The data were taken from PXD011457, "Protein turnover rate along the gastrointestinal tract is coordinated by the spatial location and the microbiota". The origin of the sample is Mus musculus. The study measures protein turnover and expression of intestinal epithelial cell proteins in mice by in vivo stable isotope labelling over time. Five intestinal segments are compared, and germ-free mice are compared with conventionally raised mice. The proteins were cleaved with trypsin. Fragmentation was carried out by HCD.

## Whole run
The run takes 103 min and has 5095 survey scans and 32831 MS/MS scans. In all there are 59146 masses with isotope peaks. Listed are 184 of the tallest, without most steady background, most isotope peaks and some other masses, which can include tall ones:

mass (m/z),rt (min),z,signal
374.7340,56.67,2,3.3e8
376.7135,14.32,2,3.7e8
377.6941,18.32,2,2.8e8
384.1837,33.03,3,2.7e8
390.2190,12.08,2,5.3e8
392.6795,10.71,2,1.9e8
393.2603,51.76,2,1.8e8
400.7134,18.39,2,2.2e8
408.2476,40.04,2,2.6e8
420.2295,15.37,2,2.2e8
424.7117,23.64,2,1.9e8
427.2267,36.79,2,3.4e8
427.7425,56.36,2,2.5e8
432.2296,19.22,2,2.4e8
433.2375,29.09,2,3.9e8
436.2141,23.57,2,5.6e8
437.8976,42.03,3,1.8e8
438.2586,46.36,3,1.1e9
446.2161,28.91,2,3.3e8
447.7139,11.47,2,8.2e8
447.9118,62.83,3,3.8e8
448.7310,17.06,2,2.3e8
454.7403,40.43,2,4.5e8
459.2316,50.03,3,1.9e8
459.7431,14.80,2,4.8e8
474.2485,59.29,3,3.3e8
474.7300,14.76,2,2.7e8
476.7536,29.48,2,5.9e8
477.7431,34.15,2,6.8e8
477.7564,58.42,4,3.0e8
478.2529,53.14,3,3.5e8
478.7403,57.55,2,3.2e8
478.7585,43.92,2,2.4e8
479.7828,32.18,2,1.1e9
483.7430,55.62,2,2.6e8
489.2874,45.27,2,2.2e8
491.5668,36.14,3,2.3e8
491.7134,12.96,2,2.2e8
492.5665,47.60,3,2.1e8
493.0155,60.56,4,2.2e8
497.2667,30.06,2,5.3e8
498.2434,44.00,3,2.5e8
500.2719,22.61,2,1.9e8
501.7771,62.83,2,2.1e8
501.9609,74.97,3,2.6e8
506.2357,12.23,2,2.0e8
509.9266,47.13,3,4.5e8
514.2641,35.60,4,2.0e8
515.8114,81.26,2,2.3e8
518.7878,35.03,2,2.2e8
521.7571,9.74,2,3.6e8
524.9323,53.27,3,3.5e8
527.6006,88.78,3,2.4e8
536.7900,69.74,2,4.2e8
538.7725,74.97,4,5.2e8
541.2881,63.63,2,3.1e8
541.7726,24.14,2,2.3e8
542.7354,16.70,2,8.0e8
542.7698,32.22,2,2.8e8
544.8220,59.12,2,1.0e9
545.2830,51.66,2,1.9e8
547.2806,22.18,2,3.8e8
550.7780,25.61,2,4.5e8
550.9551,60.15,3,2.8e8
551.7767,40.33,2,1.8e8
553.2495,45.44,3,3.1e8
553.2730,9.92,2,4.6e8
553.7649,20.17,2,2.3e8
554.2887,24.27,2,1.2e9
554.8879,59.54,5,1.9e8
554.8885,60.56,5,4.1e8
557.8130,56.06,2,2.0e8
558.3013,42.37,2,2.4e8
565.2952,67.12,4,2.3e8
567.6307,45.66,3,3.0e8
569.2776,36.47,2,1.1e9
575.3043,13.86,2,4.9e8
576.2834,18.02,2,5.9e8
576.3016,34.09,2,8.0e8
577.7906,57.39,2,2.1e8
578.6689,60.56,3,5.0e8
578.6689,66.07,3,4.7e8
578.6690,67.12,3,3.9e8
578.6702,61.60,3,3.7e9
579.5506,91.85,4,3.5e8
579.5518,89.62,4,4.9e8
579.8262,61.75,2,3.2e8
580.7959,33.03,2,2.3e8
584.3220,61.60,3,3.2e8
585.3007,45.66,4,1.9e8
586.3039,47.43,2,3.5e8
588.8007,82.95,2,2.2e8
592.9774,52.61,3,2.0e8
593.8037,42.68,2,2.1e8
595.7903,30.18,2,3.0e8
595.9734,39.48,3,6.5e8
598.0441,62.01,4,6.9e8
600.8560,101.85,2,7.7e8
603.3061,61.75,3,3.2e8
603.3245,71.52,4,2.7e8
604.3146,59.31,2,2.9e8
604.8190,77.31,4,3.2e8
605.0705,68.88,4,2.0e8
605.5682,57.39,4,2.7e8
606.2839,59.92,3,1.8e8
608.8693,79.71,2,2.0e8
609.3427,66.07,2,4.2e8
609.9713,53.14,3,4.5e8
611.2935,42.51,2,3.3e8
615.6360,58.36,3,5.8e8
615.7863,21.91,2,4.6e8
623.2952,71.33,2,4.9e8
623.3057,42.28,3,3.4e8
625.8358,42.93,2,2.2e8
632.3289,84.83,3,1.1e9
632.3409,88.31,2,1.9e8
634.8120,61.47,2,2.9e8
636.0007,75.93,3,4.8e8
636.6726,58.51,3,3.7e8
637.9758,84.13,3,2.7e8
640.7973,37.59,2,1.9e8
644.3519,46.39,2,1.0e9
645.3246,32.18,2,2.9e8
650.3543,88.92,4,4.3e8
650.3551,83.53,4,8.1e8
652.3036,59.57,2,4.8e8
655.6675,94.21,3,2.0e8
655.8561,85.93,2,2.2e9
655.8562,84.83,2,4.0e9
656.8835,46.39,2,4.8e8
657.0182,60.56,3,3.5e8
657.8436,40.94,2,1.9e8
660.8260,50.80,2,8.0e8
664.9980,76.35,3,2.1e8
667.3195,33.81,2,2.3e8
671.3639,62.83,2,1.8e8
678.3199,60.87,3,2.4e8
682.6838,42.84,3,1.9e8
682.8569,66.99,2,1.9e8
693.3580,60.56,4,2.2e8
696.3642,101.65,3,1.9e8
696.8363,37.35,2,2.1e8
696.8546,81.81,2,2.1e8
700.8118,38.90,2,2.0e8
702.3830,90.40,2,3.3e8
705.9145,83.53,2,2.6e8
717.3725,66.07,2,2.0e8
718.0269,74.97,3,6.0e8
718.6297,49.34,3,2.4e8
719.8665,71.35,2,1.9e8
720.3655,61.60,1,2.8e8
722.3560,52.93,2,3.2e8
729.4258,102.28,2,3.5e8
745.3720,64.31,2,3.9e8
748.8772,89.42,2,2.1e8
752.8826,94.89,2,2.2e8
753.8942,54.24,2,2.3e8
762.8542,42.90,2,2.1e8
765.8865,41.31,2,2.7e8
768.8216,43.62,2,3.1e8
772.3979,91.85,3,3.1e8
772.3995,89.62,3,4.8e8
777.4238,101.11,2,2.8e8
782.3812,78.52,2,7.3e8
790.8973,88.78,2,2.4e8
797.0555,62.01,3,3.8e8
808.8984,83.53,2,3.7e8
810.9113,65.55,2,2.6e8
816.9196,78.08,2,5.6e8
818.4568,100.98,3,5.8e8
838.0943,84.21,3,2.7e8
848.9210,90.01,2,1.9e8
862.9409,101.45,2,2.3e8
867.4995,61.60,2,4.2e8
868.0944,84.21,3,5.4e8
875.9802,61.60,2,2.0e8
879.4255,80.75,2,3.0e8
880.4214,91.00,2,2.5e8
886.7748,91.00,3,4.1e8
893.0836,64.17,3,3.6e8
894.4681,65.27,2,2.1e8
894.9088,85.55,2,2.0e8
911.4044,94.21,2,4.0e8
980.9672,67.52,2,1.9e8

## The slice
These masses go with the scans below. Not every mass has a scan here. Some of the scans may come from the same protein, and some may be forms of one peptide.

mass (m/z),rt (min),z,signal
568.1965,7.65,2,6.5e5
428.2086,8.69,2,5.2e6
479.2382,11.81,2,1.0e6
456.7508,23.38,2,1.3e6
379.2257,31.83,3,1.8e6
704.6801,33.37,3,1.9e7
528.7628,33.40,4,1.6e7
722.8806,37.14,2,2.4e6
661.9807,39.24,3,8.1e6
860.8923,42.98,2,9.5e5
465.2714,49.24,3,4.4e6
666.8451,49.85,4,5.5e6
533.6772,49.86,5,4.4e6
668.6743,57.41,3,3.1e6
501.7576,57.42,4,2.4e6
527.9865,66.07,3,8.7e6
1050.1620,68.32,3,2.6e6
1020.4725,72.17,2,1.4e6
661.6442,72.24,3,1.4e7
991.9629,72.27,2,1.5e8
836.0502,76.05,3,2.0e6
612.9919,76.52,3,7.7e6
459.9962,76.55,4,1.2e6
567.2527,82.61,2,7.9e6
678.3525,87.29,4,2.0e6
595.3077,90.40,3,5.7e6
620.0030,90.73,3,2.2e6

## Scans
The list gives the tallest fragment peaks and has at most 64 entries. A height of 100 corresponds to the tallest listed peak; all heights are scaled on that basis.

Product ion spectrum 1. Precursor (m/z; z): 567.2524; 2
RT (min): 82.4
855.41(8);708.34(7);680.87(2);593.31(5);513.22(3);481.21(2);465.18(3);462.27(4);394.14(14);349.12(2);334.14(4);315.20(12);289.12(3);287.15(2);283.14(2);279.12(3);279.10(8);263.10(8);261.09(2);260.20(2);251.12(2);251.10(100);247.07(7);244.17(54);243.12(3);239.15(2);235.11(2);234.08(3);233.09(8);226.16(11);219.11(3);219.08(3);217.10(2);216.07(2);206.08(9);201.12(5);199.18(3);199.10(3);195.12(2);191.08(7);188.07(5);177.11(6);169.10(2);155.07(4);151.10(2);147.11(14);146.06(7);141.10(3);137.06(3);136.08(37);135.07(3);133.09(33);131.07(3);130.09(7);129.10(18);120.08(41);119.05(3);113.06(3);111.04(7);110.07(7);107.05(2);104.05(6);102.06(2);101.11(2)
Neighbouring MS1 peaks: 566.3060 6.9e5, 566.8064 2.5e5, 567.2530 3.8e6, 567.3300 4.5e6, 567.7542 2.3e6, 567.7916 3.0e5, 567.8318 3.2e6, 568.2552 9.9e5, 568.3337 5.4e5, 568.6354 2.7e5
What it could be:
  DYFDMFAPK, probability 99%
From: Paxillin (Pxn, Q8VI36)
Assignments: y1+ at 147.11; y2+ at 244.17; y3+ at 315.20; y4+ at 462.27; y5+ at 593.31; y6+ at 708.34; y7+ at 855.41; b2+ at 279.10; y1-H2O+ at 129.10; y1-NH3+ at 130.09; y2-H2O+ at 226.16; b2-H2O+ at 261.09; a2+ at 251.10; internal AP-CO at 141.10; internal AP at 169.10; internal DM-CO at 219.08; internal FA at 219.11; internal FD-CO at 235.11; internal DM at 247.07; internal MF-CO at 251.12; internal FD at 263.10; internal MF at 279.12; internal FDM at 394.14; internal DMFA at 465.18; imm(K) at 101.11; imm(M) at 104.05; imm(F) at 120.08; imm(Y) at 136.08

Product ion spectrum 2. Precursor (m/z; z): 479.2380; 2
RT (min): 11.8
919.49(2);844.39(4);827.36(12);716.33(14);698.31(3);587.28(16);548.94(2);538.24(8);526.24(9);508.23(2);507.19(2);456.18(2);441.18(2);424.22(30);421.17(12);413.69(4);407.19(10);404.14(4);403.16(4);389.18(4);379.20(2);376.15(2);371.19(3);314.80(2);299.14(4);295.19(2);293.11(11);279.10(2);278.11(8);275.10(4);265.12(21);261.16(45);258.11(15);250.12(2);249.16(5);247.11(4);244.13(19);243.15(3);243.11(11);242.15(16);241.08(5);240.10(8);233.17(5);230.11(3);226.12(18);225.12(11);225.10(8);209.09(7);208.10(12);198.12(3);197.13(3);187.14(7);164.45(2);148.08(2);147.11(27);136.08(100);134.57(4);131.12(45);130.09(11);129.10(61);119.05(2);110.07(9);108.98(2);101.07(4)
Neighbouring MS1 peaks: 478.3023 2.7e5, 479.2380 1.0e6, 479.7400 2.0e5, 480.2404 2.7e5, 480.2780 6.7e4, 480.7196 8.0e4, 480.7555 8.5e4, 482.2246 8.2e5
What it could be:
  IQEYYNK, probability 99%
From: FYVE and coiled-coil domain-containing protein 1 (Fyco1, Q8VDC1)
Assignments: y1+ at 147.11; y2+ at 261.16; y3+ at 424.22; y4+ at 587.28; y5+ at 716.33; y6+ at 844.39; b2+ at 242.15; b3+ at 371.19; y1-H2O+ at 129.10; y1-NH3+ at 130.09; y2-H2O+ at 243.15; y2-NH3+ at 244.13; y3-NH3+ at 407.19; y5-H2O+ at 698.31; y6-NH3+ at 827.36; y6-H2O++ at 413.69; b2-NH3+ at 225.12; internal QE-CO at 230.11; internal QE-H2O at 240.10; internal YN-CO at 250.12; internal QE at 258.11; internal EY-CO at 265.12; internal EY-H2O at 275.10; internal YN at 278.11; internal EY at 293.11; internal QEY-H2O at 403.16; internal QEY at 421.17; internal YYN at 441.18; internal EYY at 456.18; imm(Q) at 101.07; imm(Y) at 136.08

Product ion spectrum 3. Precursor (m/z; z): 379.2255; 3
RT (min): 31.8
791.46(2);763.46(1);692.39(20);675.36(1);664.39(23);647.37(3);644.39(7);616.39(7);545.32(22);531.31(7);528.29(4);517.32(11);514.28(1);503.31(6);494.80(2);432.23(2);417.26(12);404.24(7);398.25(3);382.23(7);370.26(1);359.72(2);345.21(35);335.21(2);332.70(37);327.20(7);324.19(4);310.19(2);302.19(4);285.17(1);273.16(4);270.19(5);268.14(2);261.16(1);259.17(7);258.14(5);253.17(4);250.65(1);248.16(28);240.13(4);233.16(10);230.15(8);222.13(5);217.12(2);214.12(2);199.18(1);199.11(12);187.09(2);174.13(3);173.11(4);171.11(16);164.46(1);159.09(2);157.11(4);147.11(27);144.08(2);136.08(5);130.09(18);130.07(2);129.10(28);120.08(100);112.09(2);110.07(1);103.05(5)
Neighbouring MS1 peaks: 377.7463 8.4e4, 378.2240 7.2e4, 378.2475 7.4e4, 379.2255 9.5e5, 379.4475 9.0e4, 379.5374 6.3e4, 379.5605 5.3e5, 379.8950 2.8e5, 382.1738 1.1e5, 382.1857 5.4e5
What it could be:
  FIRQFVPTK, probability 99%
From: Thioredoxin reductase 1, cytoplasmic (Txnrd1, Q9JMH6)
Assignments: y1+ at 147.11; y2+ at 248.16; y3+ at 345.21; y3++ at 173.11; y8++ at 494.80; b2+ at 261.16; b3+ at 417.26; b4+ at 545.32; b4++ at 273.16; b5+ at 692.39; b6+ at 791.46; y1-H2O+ at 129.10; y1-NH3+ at 130.09; y2-H2O+ at 230.15; y3-H2O+ at 327.20; b4-NH3+ at 528.29; b5-NH3+ at 675.36; a2+ at 233.16; a4+ at 517.32; a5+ at 664.39; a6+ at 763.46; internal PT-CO at 171.11; internal PT at 199.11; internal IR at 270.19; internal RQ at 285.17; internal IRQ at 398.25; internal RQF at 432.23; internal RQFV at 531.31; imm(R-NH3) at 112.09; imm(F) at 120.08

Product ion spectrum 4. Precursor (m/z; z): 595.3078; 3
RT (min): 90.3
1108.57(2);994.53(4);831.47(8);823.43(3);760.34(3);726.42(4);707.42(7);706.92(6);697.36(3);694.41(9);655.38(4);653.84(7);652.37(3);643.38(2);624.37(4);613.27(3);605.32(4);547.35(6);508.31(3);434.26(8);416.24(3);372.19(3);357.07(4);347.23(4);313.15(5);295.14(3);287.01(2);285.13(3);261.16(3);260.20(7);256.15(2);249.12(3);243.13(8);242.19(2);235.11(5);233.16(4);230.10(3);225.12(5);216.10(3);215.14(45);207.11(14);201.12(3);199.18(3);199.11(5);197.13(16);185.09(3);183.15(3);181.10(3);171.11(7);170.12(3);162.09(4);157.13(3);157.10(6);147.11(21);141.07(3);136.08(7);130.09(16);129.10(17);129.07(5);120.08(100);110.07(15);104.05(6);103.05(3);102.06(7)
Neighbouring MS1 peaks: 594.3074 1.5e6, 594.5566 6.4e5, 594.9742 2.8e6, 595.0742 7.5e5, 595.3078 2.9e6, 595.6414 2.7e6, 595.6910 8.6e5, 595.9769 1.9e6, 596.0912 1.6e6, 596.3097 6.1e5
What it could be:
  ELFSPTNYHFLSSLK isolated at M+1, probability 99%
From: Beta-mannosidase (Manba, Q8K2I4)
Assignments: y1+ at 147.11; y2+ at 260.20; y3+ at 347.23; y4+ at 434.26; y5+ at 547.35; y6+ at 694.41; y7+ at 831.47; y7++ at 416.24; y8+ at 994.53; y9+ at 1108.57; y10++ at 605.32; y11++ at 653.84; y12++ at 697.36; b2+ at 243.13; y1-H2O+ at 129.10; y1-NH3+ at 130.09; y2-H2O+ at 242.19; b2-H2O+ at 225.12; b3-H2O+ at 372.19; a1+ at 102.06; a2+ at 215.14; internal SP-CO at 157.10; internal PT-CO at 171.11; internal PT-H2O at 181.10; internal SP at 185.09; internal PT at 199.11; internal LS at 201.12; internal FS-CO at 207.11; internal TN at 216.10; internal LF-CO at 233.16; internal FS at 235.11; internal LF at 261.16; internal HF at 285.13; internal PTN-H2O at 295.14; internal PTN at 313.15; internal PTNYH at 613.27; internal PTNYHF at 760.34; imm(H) at 110.07; imm(F) at 120.08; imm(Y) at 136.08

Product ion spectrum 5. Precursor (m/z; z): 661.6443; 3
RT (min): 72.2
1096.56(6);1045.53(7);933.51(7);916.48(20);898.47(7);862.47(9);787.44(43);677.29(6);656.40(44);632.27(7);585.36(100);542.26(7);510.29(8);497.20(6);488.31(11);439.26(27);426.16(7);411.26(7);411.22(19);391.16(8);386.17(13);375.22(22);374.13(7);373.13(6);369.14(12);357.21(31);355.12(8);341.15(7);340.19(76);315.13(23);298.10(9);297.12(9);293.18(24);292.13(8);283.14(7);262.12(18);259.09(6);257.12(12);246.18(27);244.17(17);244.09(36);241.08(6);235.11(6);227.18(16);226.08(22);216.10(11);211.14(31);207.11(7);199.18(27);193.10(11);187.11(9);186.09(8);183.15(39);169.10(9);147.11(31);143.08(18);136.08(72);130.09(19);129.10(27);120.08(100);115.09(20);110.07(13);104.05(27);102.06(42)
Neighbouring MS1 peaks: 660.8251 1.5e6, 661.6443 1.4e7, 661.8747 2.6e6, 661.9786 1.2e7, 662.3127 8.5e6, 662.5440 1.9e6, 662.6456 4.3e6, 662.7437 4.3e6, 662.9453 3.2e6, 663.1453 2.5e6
What it could be:
  AANEAGYFNEEMAPIEVK, probability 99%
From: 3-ketoacyl-CoA thiolase, mitochondrial (Acaa2, Q8BWT1)
Assignments: y1+ at 147.11; y2+ at 246.18; y3+ at 375.22; y4+ at 488.31; y5+ at 585.36; y5++ at 293.18; y6+ at 656.40; y7+ at 787.44; y8+ at 916.48; y9+ at 1045.53; b2+ at 143.08; b3+ at 257.12; b4+ at 386.17; b7+ at 677.29; y1-H2O+ at 129.10; y1-NH3+ at 130.09; y3-H2O+ at 357.21; y8-H2O+ at 898.47; b4-NH3+ at 369.14; b6-NH3+ at 497.20; a2+ at 115.09; internal AP at 169.10; internal PI-CO at 183.15; internal AN at 186.09; internal PI at 211.14; internal NE-CO at 216.10; internal NE-H2O at 226.08; internal EE-H2O at 241.08; internal NE at 244.09; internal EE at 259.09; internal FN at 262.12; internal AGY at 292.13; internal ANE-H2O at 297.12; internal ANE at 315.13; internal PIE at 340.19; internal NEE-H2O at 355.12; internal NEE at 373.13; internal FNE at 391.16; internal APIE at 411.22; internal PIEV at 439.26; imm(E) at 102.06; imm(M) at 104.05; imm(F) at 120.08; imm(Y) at 136.08

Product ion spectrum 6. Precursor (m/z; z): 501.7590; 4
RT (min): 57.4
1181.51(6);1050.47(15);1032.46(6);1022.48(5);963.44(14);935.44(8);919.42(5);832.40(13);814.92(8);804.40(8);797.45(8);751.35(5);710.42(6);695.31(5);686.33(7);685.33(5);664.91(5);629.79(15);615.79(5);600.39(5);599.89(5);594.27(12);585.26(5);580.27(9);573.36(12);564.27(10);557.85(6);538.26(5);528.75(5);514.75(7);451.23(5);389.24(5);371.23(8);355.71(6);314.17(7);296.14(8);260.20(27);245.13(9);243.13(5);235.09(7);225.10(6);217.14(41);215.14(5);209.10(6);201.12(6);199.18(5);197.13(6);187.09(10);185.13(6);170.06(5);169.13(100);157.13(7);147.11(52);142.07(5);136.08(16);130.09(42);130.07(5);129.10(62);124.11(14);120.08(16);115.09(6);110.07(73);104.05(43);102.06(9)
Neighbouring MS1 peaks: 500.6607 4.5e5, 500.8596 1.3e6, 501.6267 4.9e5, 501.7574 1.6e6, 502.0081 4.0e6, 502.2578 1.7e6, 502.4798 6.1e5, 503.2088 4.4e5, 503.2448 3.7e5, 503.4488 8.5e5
What it could be:
  LMMSQRESLMSHAIELK, probability 99%
From: Phospholipase A-2-activating protein (Plaa, P27612)
Assignments: y1+ at 147.11; y2+ at 260.20; y3+ at 389.24; y5+ at 573.36; y6+ at 710.42; y6++ at 355.71; y7+ at 797.45; y14++ at 814.92; b2+ at 245.13; b8+ at 963.44; y1-H2O+ at 129.10; y1-NH3+ at 130.09; y3-H2O+ at 371.23; a2+ at 217.14; a8+ at 935.44; internal AI-CO at 157.13; internal AI at 185.13; internal SL at 201.12; internal HA at 209.10; internal IE-CO at 215.14; internal SH at 225.10; internal IE at 243.13; internal SHA at 296.14; internal AIE at 314.17; internal HAIE at 451.23; imm(E) at 102.06; imm(M) at 104.05; imm(H) at 110.07

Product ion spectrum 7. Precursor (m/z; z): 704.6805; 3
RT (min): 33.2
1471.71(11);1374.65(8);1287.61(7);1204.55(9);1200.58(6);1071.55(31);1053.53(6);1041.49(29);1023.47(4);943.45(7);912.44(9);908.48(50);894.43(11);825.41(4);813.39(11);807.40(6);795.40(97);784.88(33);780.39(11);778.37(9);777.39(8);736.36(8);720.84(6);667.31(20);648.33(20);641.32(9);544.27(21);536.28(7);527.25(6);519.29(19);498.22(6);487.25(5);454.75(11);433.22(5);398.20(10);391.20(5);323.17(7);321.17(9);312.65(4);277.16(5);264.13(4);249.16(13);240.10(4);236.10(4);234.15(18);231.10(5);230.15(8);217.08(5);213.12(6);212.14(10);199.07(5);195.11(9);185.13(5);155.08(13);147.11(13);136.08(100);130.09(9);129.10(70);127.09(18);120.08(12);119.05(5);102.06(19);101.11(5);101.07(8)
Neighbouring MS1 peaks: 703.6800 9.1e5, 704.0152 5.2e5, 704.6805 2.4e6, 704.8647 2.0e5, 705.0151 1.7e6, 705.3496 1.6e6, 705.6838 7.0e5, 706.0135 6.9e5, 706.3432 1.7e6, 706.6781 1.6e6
What it could be:
  KTEQGPPSSEYIFERESK, probability 99%
From: Ornithine aminotransferase, mitochondrial (Oat, P29758)
Assignments: y1+ at 147.11; y2+ at 234.15; y4+ at 519.29; y5+ at 648.33; y6+ at 795.40; y6++ at 398.20; y7+ at 908.48; y7++ at 454.75; y8+ at 1071.55; y8++ at 536.28; y9+ at 1200.58; y10+ at 1287.61; y11+ at 1374.65; y12+ at 1471.71; y12++ at 736.36; y13++ at 784.88; y14++ at 813.39; b2+ at 230.15; b4+ at 487.25; b5+ at 544.27; b6+ at 641.32; b6++ at 321.17; b8+ at 825.41; b9+ at 912.44; b10+ at 1041.49; b11+ at 1204.55; y1-H2O+ at 129.10; y1-NH3+ at 130.09; y6-H2O+ at 777.39; y6-NH3+ at 778.37; y8-H2O+ at 1053.53; b2-H2O+ at 212.14; b2-NH3+ at 213.12; b5-NH3+ at 527.25; b6-NH3++ at 312.65; b8-H2O+ at 807.40; b9-H2O+ at 894.43; b10-H2O+ at 1023.47; a1+ at 101.11; internal GP-CO at 127.09; internal GP at 155.08; internal PP at 195.11; internal SE-H2O at 199.07; internal SE at 217.08; internal TE at 231.10; internal YI-CO at 249.16; internal YI at 277.16; internal FER at 433.22; internal PPSSE at 498.22; imm(Q) at 101.07; imm(E) at 102.06; imm(F) at 120.08; imm(Y) at 136.08

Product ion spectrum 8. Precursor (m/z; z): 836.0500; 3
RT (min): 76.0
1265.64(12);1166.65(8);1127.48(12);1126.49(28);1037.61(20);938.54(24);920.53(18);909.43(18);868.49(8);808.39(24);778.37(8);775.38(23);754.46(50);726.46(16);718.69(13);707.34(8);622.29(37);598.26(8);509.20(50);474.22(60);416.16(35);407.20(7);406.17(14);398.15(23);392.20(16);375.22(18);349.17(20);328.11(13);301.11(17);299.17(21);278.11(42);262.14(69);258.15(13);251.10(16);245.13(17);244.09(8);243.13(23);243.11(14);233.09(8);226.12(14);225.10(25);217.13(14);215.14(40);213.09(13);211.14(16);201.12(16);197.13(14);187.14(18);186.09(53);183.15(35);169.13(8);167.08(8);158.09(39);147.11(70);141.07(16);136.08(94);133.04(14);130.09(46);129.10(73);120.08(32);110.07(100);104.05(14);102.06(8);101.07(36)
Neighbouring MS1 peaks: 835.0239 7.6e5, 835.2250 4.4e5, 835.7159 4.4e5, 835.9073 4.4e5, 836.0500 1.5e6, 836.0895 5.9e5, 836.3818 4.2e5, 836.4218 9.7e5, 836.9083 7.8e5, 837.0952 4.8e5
What it could be:
  DYHSLFSPRC[+57.0215]YYC[+57.0215]NGPILDK isolated at M+1, probability 80%
  anything else, probability 20%
From: Paxillin (Pxn, Q8VI36), if the peptide is right
Assignments: y1+ at 147.11; y2+ at 262.14; y3+ at 375.22; b3+ at 416.16; b8++ at 474.22; y1-H2O+ at 129.10; y1-NH3+ at 130.09; b3-H2O+ at 398.15; b5-H2O+ at 598.26; a2+ at 251.10; imm(H) at 110.07; imm(F) at 120.08; imm(C(cam)) at 133.04; imm(Y) at 136.08

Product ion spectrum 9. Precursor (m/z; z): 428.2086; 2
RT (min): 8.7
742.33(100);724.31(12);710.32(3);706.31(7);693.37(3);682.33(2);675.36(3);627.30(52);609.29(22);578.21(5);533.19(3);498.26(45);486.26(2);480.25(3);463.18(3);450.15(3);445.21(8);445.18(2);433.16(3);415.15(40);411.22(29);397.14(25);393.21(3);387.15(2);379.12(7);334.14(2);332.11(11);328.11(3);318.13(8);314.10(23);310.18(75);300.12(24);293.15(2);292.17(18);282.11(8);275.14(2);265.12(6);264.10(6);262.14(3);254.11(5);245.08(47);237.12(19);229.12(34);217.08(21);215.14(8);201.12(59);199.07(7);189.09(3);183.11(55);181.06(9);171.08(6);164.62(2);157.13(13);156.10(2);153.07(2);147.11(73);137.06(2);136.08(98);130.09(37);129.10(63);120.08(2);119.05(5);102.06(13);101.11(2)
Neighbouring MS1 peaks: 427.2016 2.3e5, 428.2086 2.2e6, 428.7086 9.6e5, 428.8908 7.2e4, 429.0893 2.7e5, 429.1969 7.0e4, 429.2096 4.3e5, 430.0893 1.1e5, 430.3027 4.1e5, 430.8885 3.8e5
What it could be:
  LDESTYK, probability 99%
From: FAST kinase domain-containing protein 2, mitochondrial (Fastkd2, Q922E6)
Assignments: y1+ at 147.11; y2+ at 310.18; y3+ at 411.22; y4+ at 498.26; y5+ at 627.30; y6+ at 742.33; b2+ at 229.12; y1-H2O+ at 129.10; y1-NH3+ at 130.09; y2-H2O+ at 292.17; y2-NH3+ at 293.15; y3-H2O+ at 393.21; y4-H2O+ at 480.25; y5-H2O+ at 609.29; y6-H2O+ at 724.31; a2+ at 201.12; internal ST-H2O at 171.08; internal ST at 189.09; internal ES-H2O at 199.07; internal ES at 217.08; internal TY-CO at 237.12; internal DE at 245.08; internal TY at 265.12; internal EST-H2O at 300.12; internal DES-H2O at 314.10; internal EST at 318.13; internal DES at 332.11; internal DEST at 433.16; imm(K) at 101.11; imm(E) at 102.06; imm(Y) at 136.08

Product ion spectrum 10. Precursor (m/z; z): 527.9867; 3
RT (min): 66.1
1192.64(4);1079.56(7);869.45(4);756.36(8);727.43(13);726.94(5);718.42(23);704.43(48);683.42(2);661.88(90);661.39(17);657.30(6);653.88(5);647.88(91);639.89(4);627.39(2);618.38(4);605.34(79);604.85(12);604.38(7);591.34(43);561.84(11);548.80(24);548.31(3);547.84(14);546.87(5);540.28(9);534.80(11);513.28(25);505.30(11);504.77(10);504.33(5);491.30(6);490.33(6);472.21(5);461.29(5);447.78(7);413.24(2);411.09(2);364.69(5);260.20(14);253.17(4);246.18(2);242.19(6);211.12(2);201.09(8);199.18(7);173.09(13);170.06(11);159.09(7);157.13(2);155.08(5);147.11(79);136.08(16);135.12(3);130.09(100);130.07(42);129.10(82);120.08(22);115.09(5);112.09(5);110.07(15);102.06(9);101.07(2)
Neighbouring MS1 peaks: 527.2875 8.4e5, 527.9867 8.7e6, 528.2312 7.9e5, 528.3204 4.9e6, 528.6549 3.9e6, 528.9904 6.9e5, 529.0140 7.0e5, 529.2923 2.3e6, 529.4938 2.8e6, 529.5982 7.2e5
What it could be:
  AEDRANVLRALLLK, probability 99%
From: Anion exchange protein 2 (Slc4a2, P13808)
Assignments: y1+ at 147.11; y2+ at 260.20; y12+++ at 461.29; b2+ at 201.09; b4+ at 472.21; b6+ at 657.30; b7+ at 756.36; b8+ at 869.45; b9++ at 513.28; b10++ at 548.80; b11++ at 605.34; b12++ at 661.88; b13++ at 718.42; y1-H2O+ at 129.10; y1-NH3+ at 130.09; y2-H2O+ at 242.19; b9-NH3++ at 504.77; b10-NH3+ at 1079.56; b10-NH3++ at 540.28; b11-NH3+ at 1192.64; a2+ at 173.09; imm(E) at 102.06; imm(R-NH3) at 112.09

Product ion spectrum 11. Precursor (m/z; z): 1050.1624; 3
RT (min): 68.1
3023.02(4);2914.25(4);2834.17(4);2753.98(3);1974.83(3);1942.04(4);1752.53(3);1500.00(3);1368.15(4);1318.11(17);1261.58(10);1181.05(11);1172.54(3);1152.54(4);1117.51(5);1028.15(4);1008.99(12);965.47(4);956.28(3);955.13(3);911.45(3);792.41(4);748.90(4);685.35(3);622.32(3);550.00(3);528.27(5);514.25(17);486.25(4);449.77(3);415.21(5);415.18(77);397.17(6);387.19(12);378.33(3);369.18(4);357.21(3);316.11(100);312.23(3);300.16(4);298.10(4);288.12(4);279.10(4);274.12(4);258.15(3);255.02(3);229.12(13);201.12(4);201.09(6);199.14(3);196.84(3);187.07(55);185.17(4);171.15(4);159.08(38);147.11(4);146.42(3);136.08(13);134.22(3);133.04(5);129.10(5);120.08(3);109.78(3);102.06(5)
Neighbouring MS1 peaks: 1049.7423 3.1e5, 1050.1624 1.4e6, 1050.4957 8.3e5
What it could be:
  DAEVVLC[+57.0215]GGTESMSQSPYC[+57.0215]VRNVRFGTK isolated at M+1, probability 90%
From: 3-ketoacyl-CoA thiolase, mitochondrial (Acaa2, Q8BWT1)
Assignments: y1+ at 147.11; y12++ at 748.90; y13++ at 792.41; y16++ at 965.47; y17++ at 1008.99; y20++ at 1152.54; y21++ at 1181.05; b2+ at 187.07; b3+ at 316.11; b4+ at 415.18; b5+ at 514.25; y1-H2O+ at 129.10; y21-NH3++ at 1172.54; b3-H2O+ at 298.10; b4-H2O+ at 397.17; a2+ at 159.08; a3+ at 288.12; a4+ at 387.19; a5+ at 486.25; internal VV-CO at 171.15; internal VV at 199.14; internal AE at 201.09; internal EV-CO at 201.12; internal EV at 229.12; internal LC[+57.0215] at 274.12; internal AEV at 300.16; internal VVL at 312.23; imm(E) at 102.06; imm(F) at 120.08; imm(C(cam)) at 133.04; imm(Y) at 136.08

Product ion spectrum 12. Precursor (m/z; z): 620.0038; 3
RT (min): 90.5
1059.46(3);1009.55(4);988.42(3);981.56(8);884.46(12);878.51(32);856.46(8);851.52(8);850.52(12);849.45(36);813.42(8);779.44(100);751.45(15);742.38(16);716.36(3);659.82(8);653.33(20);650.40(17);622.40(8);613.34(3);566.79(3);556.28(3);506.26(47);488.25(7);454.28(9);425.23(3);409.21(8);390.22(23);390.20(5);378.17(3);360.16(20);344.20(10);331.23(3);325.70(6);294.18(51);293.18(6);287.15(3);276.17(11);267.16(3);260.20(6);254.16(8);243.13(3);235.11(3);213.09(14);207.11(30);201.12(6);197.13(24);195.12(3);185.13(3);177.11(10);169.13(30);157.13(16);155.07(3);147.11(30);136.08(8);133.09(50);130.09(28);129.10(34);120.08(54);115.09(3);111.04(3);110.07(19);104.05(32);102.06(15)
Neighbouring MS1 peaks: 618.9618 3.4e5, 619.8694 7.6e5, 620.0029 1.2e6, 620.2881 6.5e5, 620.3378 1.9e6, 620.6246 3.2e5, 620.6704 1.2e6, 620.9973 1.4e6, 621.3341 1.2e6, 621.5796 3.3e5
What it could be:
  PRVTPVEVMPVFPDFK, probability 99%
From: RNA polymerase II-associated factor 1 homolog (Paf1, Q8K2T8)
Assignments: y1+ at 147.11; y2+ at 294.18; y3+ at 409.21; y4+ at 506.26; y5+ at 653.33; y7+ at 849.45; y7++ at 425.23; b4+ at 454.28; b5++ at 276.17; b6+ at 650.40; b6++ at 325.70; b7+ at 779.44; b7++ at 390.22; b8+ at 878.51; b9+ at 1009.55; y1-H2O+ at 129.10; y1-NH3+ at 130.09; y4-H2O+ at 488.25; b5-H2O++ at 267.16; a6+ at 622.40; a7+ at 751.45; a9+ at 981.56; internal PV-CO at 169.13; internal PV at 197.13; internal VT at 201.12; internal PD at 213.09; internal PVF at 344.20; internal EVM at 360.16; internal PVEVM at 556.28; imm(E) at 102.06; imm(M) at 104.05; imm(F) at 120.08

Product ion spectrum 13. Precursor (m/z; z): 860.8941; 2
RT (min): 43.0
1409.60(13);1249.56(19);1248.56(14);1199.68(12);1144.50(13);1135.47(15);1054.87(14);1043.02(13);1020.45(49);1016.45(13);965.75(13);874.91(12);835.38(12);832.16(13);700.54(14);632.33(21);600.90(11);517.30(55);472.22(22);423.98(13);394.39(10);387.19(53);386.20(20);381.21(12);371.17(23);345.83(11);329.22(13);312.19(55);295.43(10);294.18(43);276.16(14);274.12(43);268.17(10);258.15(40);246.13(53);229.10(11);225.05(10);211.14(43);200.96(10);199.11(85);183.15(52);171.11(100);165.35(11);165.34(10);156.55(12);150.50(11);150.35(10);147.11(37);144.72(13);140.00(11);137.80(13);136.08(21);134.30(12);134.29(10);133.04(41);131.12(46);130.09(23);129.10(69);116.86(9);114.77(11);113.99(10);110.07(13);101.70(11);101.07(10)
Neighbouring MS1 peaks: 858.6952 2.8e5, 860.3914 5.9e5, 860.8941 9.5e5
What it could be:
  TPLC[+57.0215]IDGESDDLQEK isolated at M+1, probability 99%
From: Cystic fibrosis transmembrane conductance regulator (Cftr, P26361)
Assignments: y1+ at 147.11; y2+ at 276.16; y4+ at 517.30; y5+ at 632.33; y9+ at 1020.45; y10+ at 1135.47; y11+ at 1248.56; b2+ at 199.11; b3+ at 312.19; b4+ at 472.22; y1-H2O+ at 129.10; y1-NH3+ at 130.09; y2-H2O+ at 258.15; y3-H2O+ at 386.20; y3-NH3+ at 387.19; b3-H2O+ at 294.18; a2+ at 171.11; internal PL-CO at 183.15; internal PL at 211.14; internal LC[+57.0215]-CO at 246.13; internal LC[+57.0215] at 274.12; internal PLC[+57.0215] at 371.17; imm(Q) at 101.07; imm(C(cam)) at 133.04; y11+ isotope at 1249.56

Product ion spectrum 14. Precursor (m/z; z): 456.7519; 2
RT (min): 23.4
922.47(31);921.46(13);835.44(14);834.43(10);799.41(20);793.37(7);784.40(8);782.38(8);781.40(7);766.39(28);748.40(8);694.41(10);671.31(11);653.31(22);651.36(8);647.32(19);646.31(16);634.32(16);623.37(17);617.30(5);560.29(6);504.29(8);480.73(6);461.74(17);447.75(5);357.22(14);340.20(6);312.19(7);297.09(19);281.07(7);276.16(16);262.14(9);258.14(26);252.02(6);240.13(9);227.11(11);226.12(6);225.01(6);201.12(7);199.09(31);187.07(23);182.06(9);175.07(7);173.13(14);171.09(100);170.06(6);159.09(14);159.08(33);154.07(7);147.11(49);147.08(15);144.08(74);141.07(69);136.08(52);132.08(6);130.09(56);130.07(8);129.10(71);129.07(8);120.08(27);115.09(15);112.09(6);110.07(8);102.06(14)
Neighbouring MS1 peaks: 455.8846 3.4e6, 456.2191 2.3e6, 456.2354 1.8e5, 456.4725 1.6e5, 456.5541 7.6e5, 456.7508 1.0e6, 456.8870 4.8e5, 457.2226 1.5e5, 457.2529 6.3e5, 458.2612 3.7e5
What it could be:
  LSRFFDK, probability 98%
From: Rab-like protein 3 (Rabl3, Q9D4V7)
Assignments: y1+ at 147.11; y2+ at 262.14; y6+ at 799.41; b2+ at 201.12; b3+ at 357.22; b4+ at 504.29; b5+ at 651.36; b6+ at 766.39; y1-H2O+ at 129.10; y1-NH3+ at 130.09; y6-H2O+ at 781.40; y6-NH3+ at 782.38; b3-NH3+ at 340.20; a2+ at 173.13; a5+ at 623.37; p-H2O++ at 447.75; imm(R-NH3) at 112.09; imm(F) at 120.08

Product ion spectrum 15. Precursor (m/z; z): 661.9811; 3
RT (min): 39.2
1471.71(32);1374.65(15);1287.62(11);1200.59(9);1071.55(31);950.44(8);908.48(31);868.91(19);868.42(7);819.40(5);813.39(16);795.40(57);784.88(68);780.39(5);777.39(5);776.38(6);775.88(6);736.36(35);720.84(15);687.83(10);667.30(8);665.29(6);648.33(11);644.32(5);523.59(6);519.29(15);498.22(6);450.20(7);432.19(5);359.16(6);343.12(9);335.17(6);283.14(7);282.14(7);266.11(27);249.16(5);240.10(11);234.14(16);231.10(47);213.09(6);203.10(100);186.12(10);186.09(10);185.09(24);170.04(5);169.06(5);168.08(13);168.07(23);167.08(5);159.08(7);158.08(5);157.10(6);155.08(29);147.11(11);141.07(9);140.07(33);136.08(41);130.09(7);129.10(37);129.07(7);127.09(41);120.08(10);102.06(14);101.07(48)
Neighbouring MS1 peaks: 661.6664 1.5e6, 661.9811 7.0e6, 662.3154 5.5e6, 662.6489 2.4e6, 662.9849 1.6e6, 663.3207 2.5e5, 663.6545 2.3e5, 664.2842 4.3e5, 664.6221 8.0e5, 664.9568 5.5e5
Against scan 7, this peptide measures about 128.10 Da lighter. Shared peaks include that scan's y8+, y9+, y10+, y11+, y12+, y12++, y13++ and y14++. Moved by the same mass: that scan's b4+ to 359.16 (b3+ here).
What it could be:
  TEQGPPSSEYIFERESK, probability 99%
From: Ornithine aminotransferase, mitochondrial (Oat, P29758)
Assignments: y1+ at 147.11; y2+ at 234.14; y4+ at 519.29; y5+ at 648.33; y6+ at 795.40; y7+ at 908.48; y8+ at 1071.55; y9+ at 1200.59; y10+ at 1287.62; y10++ at 644.32; y11+ at 1374.65; y11++ at 687.83; y12+ at 1471.71; y12++ at 736.36; y13++ at 784.88; y14++ at 813.39; b2+ at 231.10; b3+ at 359.16; y1-H2O+ at 129.10; y1-NH3+ at 130.09; y6-H2O+ at 777.39; y13-H2O++ at 775.88; y13-NH3++ at 776.38; y15-H2O++ at 868.42; y15-NH3++ at 868.91; b2-H2O+ at 213.09; a2+ at 203.10; internal GP-CO at 127.09; internal GP at 155.08; internal PS-CO at 157.10; internal PS-H2O at 167.08; internal PS at 185.09; internal QG at 186.09; internal PPS at 282.14; internal QGP at 283.14; internal PPSSE at 498.22; imm(Q) at 101.07; imm(E) at 102.06; imm(F) at 120.08; imm(Y) at 136.08

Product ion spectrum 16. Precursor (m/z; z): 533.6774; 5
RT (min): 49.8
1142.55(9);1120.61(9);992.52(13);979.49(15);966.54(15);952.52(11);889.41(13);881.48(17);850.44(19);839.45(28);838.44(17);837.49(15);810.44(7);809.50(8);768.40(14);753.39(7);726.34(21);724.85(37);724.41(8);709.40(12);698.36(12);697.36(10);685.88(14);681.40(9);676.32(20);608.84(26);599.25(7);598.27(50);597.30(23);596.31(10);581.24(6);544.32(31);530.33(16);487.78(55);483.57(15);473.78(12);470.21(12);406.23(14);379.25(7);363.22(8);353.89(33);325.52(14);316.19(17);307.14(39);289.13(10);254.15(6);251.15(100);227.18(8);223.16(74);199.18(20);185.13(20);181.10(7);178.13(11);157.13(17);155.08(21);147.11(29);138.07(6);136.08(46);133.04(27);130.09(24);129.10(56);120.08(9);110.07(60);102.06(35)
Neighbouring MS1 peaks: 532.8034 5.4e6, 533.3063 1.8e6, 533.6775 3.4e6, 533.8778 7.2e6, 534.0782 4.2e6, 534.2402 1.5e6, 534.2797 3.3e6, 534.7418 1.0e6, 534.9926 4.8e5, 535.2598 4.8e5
What it could be:
  HLKPGDRVAIEPGVPREVDEYC[+57.0215]K, probability 99%
From: Sorbitol dehydrogenase (Sord, Q64442)
Assignments: y1+ at 147.11; y2+ at 307.14; y3+ at 470.21; y4+ at 599.25; y9++ at 598.27; y11++ at 676.32; y12++ at 724.85; y12+++ at 483.57; b2+ at 251.15; b3+ at 379.25; b9++ at 487.78; b9+++ at 325.52; b10++ at 544.32; b10+++ at 363.22; b11++ at 608.84; b11+++ at 406.23; b13++ at 685.88; y1-H2O+ at 129.10; y1-NH3+ at 130.09; y2-H2O+ at 289.13; y4-H2O+ at 581.24; a2+ at 223.16; internal PG at 155.08; internal AI-CO at 157.13; internal AI at 185.13; internal PGV at 254.15; internal PGDRVA at 596.31; internal PREVD at 597.30; internal PREVDE at 726.34; imm(E) at 102.06; imm(H) at 110.07; imm(C(cam)) at 133.04; imm(Y) at 136.08

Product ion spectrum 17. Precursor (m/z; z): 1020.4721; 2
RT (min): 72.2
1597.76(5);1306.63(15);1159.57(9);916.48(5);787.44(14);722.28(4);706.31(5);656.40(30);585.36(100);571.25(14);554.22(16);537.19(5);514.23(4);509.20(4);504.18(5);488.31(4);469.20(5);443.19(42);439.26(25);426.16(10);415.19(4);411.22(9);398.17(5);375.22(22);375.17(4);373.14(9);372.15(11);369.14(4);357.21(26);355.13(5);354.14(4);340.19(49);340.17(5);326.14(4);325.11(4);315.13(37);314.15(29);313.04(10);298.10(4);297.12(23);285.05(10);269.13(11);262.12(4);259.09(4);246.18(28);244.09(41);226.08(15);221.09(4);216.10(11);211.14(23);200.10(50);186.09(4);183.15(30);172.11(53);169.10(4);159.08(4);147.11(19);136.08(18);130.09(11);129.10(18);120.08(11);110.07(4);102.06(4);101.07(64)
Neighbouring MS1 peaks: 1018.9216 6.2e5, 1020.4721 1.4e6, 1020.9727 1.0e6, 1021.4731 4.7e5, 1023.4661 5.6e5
Compared with scan 5, this peptide measures about 57.02 Da heavier. The peaks in common include that scan's y1+, y2+, y3+, y4+, y5+, y6+, y7+ and y8+. Shifted by that mass: that scan's b2+ to 200.10, b3+ to 314.15, b4+ to 443.19.
What it could be:
  [+57.0215]-AANEAGYFNEEMAPIEVK, probability 65%
  anything else, probability 35%
From: 3-ketoacyl-CoA thiolase, mitochondrial (Acaa2, Q8BWT1), if the peptide is right
Assignments: y1+ at 147.11; y2+ at 246.18; y3+ at 375.22; y4+ at 488.31; y5+ at 585.36; y6+ at 656.40; y7+ at 787.44; y8+ at 916.48; y10+ at 1159.57; y11+ at 1306.63; y14+ at 1597.76; b2+ at 200.10; b3+ at 314.15; b4+ at 443.19; b5+ at 514.23; b6+ at 571.25; y1-H2O+ at 129.10; y1-NH3+ at 130.09; y3-H2O+ at 357.21; b3-NH3+ at 297.12; b4-NH3+ at 426.16; b6-NH3+ at 554.22; a1+ at 101.07; a2+ at 172.11; a4+ at 415.19; internal AP at 169.10; internal PI-CO at 183.15; internal AN at 186.09; internal PI at 211.14; internal NE-CO at 216.10; internal GY at 221.09; internal NE-H2O at 226.08; internal NE at 244.09; internal EE at 259.09; internal FN at 262.12; internal ANE at 315.13; internal PIE at 340.19; internal NEE-H2O at 355.13; internal NEAG at 372.15; internal NEE at 373.14; internal APIE at 411.22; internal PIEV at 439.26; internal NEEM at 504.18; imm(E) at 102.06; imm(F) at 120.08; imm(Y) at 136.08

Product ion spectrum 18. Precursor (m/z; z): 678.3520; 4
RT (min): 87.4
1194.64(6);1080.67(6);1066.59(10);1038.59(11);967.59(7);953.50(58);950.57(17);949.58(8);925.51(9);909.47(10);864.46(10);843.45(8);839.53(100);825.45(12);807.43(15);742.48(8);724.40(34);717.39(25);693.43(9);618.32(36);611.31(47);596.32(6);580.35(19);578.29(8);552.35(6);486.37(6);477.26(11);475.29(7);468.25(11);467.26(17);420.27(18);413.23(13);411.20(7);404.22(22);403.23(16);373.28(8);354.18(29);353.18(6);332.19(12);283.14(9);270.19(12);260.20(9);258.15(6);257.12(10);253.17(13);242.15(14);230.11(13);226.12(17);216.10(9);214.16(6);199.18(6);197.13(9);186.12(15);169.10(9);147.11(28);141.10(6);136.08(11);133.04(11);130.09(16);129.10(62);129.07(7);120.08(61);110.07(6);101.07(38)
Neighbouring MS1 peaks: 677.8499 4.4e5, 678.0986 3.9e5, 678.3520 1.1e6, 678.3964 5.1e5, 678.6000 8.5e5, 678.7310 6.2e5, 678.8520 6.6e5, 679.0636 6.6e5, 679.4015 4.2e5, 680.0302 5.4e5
What it could be:
  GKPANQLLALRTFC[+57.0215]NC[+57.0215]FVSQAGQK isolated at M+2, probability 90%
From: Phospholipase A-2-activating protein (Plaa, P27612)
Assignments: y1+ at 147.11; y3+ at 332.19; y4+ at 403.23; y6+ at 618.32; y7+ at 717.39; y8+ at 864.46; b2+ at 186.12; b6+ at 596.32; y1-H2O+ at 129.10; y1-NH3+ at 130.09; y2-NH3+ at 258.15; b2-NH3+ at 169.10; b5-NH3++ at 226.12; internal QAG at 257.12; internal PAN at 283.14; internal PANQ at 411.20; imm(Q) at 101.07; imm(F) at 120.08; imm(C(cam)) at 133.04

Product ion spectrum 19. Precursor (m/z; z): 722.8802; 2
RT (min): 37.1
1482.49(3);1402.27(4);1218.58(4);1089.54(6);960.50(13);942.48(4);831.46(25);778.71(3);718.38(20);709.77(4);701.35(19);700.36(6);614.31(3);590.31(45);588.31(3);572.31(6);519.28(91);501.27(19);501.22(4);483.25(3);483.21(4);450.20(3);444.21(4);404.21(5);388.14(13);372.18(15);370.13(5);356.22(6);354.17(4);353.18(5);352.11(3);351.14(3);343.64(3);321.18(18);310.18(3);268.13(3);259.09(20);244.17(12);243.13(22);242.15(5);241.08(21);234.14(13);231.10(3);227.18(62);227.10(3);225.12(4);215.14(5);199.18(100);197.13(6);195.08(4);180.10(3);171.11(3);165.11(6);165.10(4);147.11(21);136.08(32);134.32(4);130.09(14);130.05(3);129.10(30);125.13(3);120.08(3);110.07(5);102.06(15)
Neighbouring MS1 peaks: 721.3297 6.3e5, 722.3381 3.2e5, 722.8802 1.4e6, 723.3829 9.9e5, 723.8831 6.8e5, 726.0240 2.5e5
What it could be:
  LLEEEIQAPTSSK, probability 99%
From: RNA polymerase II-associated factor 1 homolog (Paf1, Q8K2T8)
Assignments: y1+ at 147.11; y2+ at 234.14; y3+ at 321.18; y5+ at 519.28; y6+ at 590.31; y7+ at 718.38; y8+ at 831.46; y9+ at 960.50; y10+ at 1089.54; y11+ at 1218.58; b2+ at 227.18; b3+ at 356.22; b5+ at 614.31; y1-H2O+ at 129.10; y1-NH3+ at 130.09; y4-H2O+ at 404.21; y5-H2O+ at 501.27; y6-H2O+ at 572.31; y7-H2O+ at 700.36; y7-NH3+ at 701.35; y9-H2O+ at 942.48; a2+ at 199.18; internal LE-CO at 215.14; internal LE-H2O at 225.12; internal EE-CO at 231.10; internal EE-H2O at 241.08; internal IQ at 242.15; internal LE at 243.13; internal EE at 259.09; internal LEE-H2O at 354.17; internal EEE-H2O at 370.13; internal LEE at 372.18; internal EEE at 388.14; internal LEEE at 501.22; imm(E) at 102.06

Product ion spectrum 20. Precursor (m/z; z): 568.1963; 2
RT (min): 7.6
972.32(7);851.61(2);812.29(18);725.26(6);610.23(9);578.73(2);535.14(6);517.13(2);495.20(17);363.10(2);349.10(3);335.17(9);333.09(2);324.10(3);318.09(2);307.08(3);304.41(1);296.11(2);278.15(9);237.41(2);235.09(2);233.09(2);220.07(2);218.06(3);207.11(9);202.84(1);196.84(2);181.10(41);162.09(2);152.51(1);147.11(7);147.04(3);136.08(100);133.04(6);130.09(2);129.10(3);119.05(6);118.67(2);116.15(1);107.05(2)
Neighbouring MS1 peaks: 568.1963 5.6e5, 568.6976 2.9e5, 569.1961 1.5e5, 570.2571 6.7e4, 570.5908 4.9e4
What it could be:
  YC[+57.0215]SDDC[+57.0215]GMK, probability 99%
From: CXXC-type zinc finger protein 1 (Cxxc1, Q9CWW7)
Assignments: y1+ at 147.11; y2+ at 278.15; y3+ at 335.17; y4+ at 495.20; y5+ at 610.23; y6+ at 725.26; y7+ at 812.29; y8+ at 972.32; b2+ at 324.10; y1-H2O+ at 129.10; y1-NH3+ at 130.09; a2+ at 296.11; internal C[+57.0215]G at 218.06; internal SDD at 318.09; internal DC[+57.0215]G at 333.09; internal C[+57.0215]GM at 349.10; internal C[+57.0215]SD at 363.10; imm(C(cam)) at 133.04; imm(Y) at 136.08

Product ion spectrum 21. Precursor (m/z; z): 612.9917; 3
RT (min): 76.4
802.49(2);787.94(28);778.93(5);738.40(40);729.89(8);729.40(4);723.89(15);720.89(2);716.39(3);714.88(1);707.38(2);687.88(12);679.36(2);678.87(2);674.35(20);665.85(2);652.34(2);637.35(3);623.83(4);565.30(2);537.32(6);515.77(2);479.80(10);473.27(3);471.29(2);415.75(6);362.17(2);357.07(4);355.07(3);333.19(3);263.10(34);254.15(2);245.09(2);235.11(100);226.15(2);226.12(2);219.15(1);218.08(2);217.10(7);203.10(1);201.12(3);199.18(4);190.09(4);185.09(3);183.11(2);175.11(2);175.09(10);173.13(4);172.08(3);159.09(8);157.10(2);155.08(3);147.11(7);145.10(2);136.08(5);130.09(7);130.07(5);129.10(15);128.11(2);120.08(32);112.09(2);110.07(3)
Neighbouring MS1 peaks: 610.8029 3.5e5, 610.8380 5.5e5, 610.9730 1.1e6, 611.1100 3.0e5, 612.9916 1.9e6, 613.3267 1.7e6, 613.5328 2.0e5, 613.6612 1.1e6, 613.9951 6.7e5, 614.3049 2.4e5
What it could be:
  DFVTTAEDRSLRIWK, probability 99%
From: Phospholipase A-2-activating protein (Plaa, P27612)
Assignments: y1+ at 147.11; y2+ at 333.19; y6+ at 802.49; y7++ at 479.80; y8++ at 537.32; y10++ at 637.35; y11++ at 687.88; y12++ at 738.40; y13++ at 787.94; b2+ at 263.10; b3+ at 362.17; y1-H2O+ at 129.10; y1-NH3+ at 130.09; y7-NH3++ at 471.29; y11-H2O++ at 678.87; y11-NH3++ at 679.36; y12-H2O++ at 729.40; y12-NH3++ at 729.89; y13-H2O++ at 778.93; b2-H2O+ at 245.09; a2+ at 235.11; internal VT-CO at 173.13; internal TT-CO at 175.11; internal VT-H2O at 183.11; internal TT-H2O at 185.09; internal VT at 201.12; internal TT at 203.10; imm(R-NH3) at 112.09; imm(F) at 120.08; imm(W) at 159.09

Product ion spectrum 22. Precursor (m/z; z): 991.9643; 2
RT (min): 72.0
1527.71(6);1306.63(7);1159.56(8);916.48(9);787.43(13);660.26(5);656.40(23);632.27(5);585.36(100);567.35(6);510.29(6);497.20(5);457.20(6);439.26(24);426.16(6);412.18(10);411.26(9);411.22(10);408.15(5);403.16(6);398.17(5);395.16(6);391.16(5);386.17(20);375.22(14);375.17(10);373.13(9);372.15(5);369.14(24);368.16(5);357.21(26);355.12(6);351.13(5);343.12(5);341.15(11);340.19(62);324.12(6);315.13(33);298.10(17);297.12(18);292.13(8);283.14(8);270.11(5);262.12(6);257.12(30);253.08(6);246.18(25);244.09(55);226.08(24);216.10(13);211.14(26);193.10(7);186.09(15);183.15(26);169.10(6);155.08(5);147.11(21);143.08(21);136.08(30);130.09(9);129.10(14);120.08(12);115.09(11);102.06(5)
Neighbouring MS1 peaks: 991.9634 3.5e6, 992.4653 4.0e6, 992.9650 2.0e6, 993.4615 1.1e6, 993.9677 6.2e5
The same neutral mass as scan 5, in a different charge state and at about the same time. The peaks in common include scan 5's b4+, y1+, y2+, y3+, y5+, y6+, y7+ and y8+.
What it could be:
  AANEAGYFNEEMAPIEVK, probability 99%
From: 3-ketoacyl-CoA thiolase, mitochondrial (Acaa2, Q8BWT1)
Assignments: y1+ at 147.11; y2+ at 246.18; y3+ at 375.22; y5+ at 585.36; y6+ at 656.40; y7+ at 787.43; y8+ at 916.48; y10+ at 1159.56; y11+ at 1306.63; b2+ at 143.08; b3+ at 257.12; b4+ at 386.17; b5+ at 457.20; y1-H2O+ at 129.10; y1-NH3+ at 130.09; y3-H2O+ at 357.21; y5-H2O+ at 567.35; b4-H2O+ at 368.16; b4-NH3+ at 369.14; b6-NH3+ at 497.20; b7-NH3+ at 660.26; a2+ at 115.09; internal AP at 169.10; internal PI-CO at 183.15; internal AN at 186.09; internal PI at 211.14; internal NE-CO at 216.10; internal NE-H2O at 226.08; internal NE at 244.09; internal FN at 262.12; internal AGY at 292.13; internal ANE-H2O at 297.12; internal ANE at 315.13; internal PIE at 340.19; internal NEE-H2O at 355.12; internal NEAG at 372.15; internal NEE at 373.13; internal FNE at 391.16; internal APIE at 411.22; internal PIEV at 439.26; imm(E) at 102.06; imm(F) at 120.08; imm(Y) at 136.08

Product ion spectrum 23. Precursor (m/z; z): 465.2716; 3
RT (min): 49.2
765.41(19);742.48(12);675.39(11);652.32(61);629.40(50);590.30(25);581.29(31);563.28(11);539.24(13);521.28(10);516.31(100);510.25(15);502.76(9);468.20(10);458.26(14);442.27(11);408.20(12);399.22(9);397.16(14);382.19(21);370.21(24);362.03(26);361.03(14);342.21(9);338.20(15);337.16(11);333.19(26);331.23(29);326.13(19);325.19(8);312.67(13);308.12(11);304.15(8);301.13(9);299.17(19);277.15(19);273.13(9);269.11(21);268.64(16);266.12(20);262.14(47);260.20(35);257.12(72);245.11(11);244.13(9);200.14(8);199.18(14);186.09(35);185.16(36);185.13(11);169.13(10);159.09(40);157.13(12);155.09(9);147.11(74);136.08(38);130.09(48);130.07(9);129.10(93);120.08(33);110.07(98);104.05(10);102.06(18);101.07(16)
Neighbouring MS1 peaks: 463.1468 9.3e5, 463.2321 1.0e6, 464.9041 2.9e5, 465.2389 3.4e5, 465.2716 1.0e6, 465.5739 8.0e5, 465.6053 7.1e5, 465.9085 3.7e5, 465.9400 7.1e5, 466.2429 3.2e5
What it could be:
  LMHQAALLGQALK, probability 99%
From: Thioredoxin reductase 1, cytoplasmic (Txnrd1, Q9JMH6)
Assignments: y1+ at 147.11; y2+ at 260.20; y3+ at 331.23; y5+ at 516.31; y6+ at 629.40; y7+ at 742.48; b3+ at 382.19; b4+ at 510.25; b5+ at 581.29; b6+ at 652.32; b7+ at 765.41; y1-H2O+ at 129.10; y1-NH3+ at 130.09; y4-NH3+ at 442.27; internal GQA at 257.12; internal LGQ at 299.17; internal HQA at 337.16; internal LGQA at 370.21; internal MHQ at 397.16; internal HQAA at 408.20; internal MHQA at 468.20; imm(Q) at 101.07; imm(M) at 104.05; imm(H) at 110.07

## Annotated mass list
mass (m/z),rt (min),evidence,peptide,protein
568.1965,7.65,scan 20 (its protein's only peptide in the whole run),YC[+57.0215]SDDC[+57.0215]GMK,Cxxc1 (rests on one peptide)
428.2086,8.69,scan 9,LDESTYK,Fastkd2
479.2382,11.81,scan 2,IQEYYNK,Fyco1
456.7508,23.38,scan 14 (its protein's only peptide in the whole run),LSRFFDK,Rabl3 (rests on one peptide)
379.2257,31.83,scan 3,FIRQFVPTK,Txnrd1
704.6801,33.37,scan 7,KTEQGPPSSEYIFERESK,Oat
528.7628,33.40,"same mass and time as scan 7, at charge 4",KTEQGPPSSEYIFERESK,Oat
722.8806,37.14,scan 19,LLEEEIQAPTSSK,Paf1
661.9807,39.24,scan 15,TEQGPPSSEYIFERESK,Oat
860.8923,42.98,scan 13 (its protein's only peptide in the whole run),TPLC[+57.0215]IDGESDDLQEK isolated at M+1,Cftr (rests on one peptide)
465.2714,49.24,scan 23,LMHQAALLGQALK,Txnrd1
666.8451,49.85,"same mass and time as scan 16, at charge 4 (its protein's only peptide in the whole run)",HLKPGDRVAIEPGVPREVDEYC[+57.0215]K,Sord (rests on one peptide)
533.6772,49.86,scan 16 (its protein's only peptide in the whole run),HLKPGDRVAIEPGVPREVDEYC[+57.0215]K,Sord (rests on one peptide)
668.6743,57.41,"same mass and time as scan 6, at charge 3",LMMSQRESLMSHAIELK,Plaa
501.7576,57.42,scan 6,LMMSQRESLMSHAIELK,Plaa
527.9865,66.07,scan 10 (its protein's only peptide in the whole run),AEDRANVLRALLLK,Slc4a2 (rests on one peptide)
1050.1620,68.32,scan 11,DAEVVLC[+57.0215]GGTESMSQSPYC[+57.0215]VRNVRFGTK isolated at M+1,Acaa2
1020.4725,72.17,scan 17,[+57.0215]-AANEAGYFNEEMAPIEVK (uncertain),"Acaa2, if the peptide is right"
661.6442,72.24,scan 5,AANEAGYFNEEMAPIEVK,Acaa2
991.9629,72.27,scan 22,AANEAGYFNEEMAPIEVK,Acaa2
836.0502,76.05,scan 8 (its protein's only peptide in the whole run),DYHSLFSPRC[+57.0215]YYC[+57.0215]NGPILDK isolated at M+1 (uncertain),"Pxn, if the peptide is right (rests on one peptide)"
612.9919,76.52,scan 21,DFVTTAEDRSLRIWK,Plaa
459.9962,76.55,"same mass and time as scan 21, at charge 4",DFVTTAEDRSLRIWK,Plaa
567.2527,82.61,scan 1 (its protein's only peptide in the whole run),DYFDMFAPK,Pxn (rests on one peptide)
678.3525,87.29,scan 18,GKPANQLLALRTFC[+57.0215]NC[+57.0215]FVSQAGQK isolated at M+2,Plaa
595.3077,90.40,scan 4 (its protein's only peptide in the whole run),ELFSPTNYHFLSSLK isolated at M+1,Manba (rests on one peptide)
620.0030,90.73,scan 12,PRVTPVEVMPVFPDFK,Paf1

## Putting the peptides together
- Scans 3 and 23: 2 peptides of Thioredoxin reductase 1, cytoplasmic (Txnrd1, Q9JMH6). These scans cover residues 183-195 and 361-369 of its 613 residues.
- Scans 5, 11 and 22: 2 peptides of 3-ketoacyl-CoA thiolase, mitochondrial (Acaa2, Q8BWT1). These scans cover residues 110-137 and 192-209 of its 397 residues. Scan 17 may belong here too.
- Scans 6, 18 and 21: 3 peptides of Phospholipase A-2-activating protein (Plaa, P27612). These scans cover residues 245-259 and 650-690 of its 794 residues.
- Scans 7 and 15: 2 peptides of Ornithine aminotransferase, mitochondrial (Oat, P29758). These scans cover residues 32-49 of its 439 residues.
- Scans 12 and 19: 2 peptides of RNA polymerase II-associated factor 1 homolog (Paf1, Q8K2T8). These scans cover residues 107-119 and 197-212 of its 535 residues.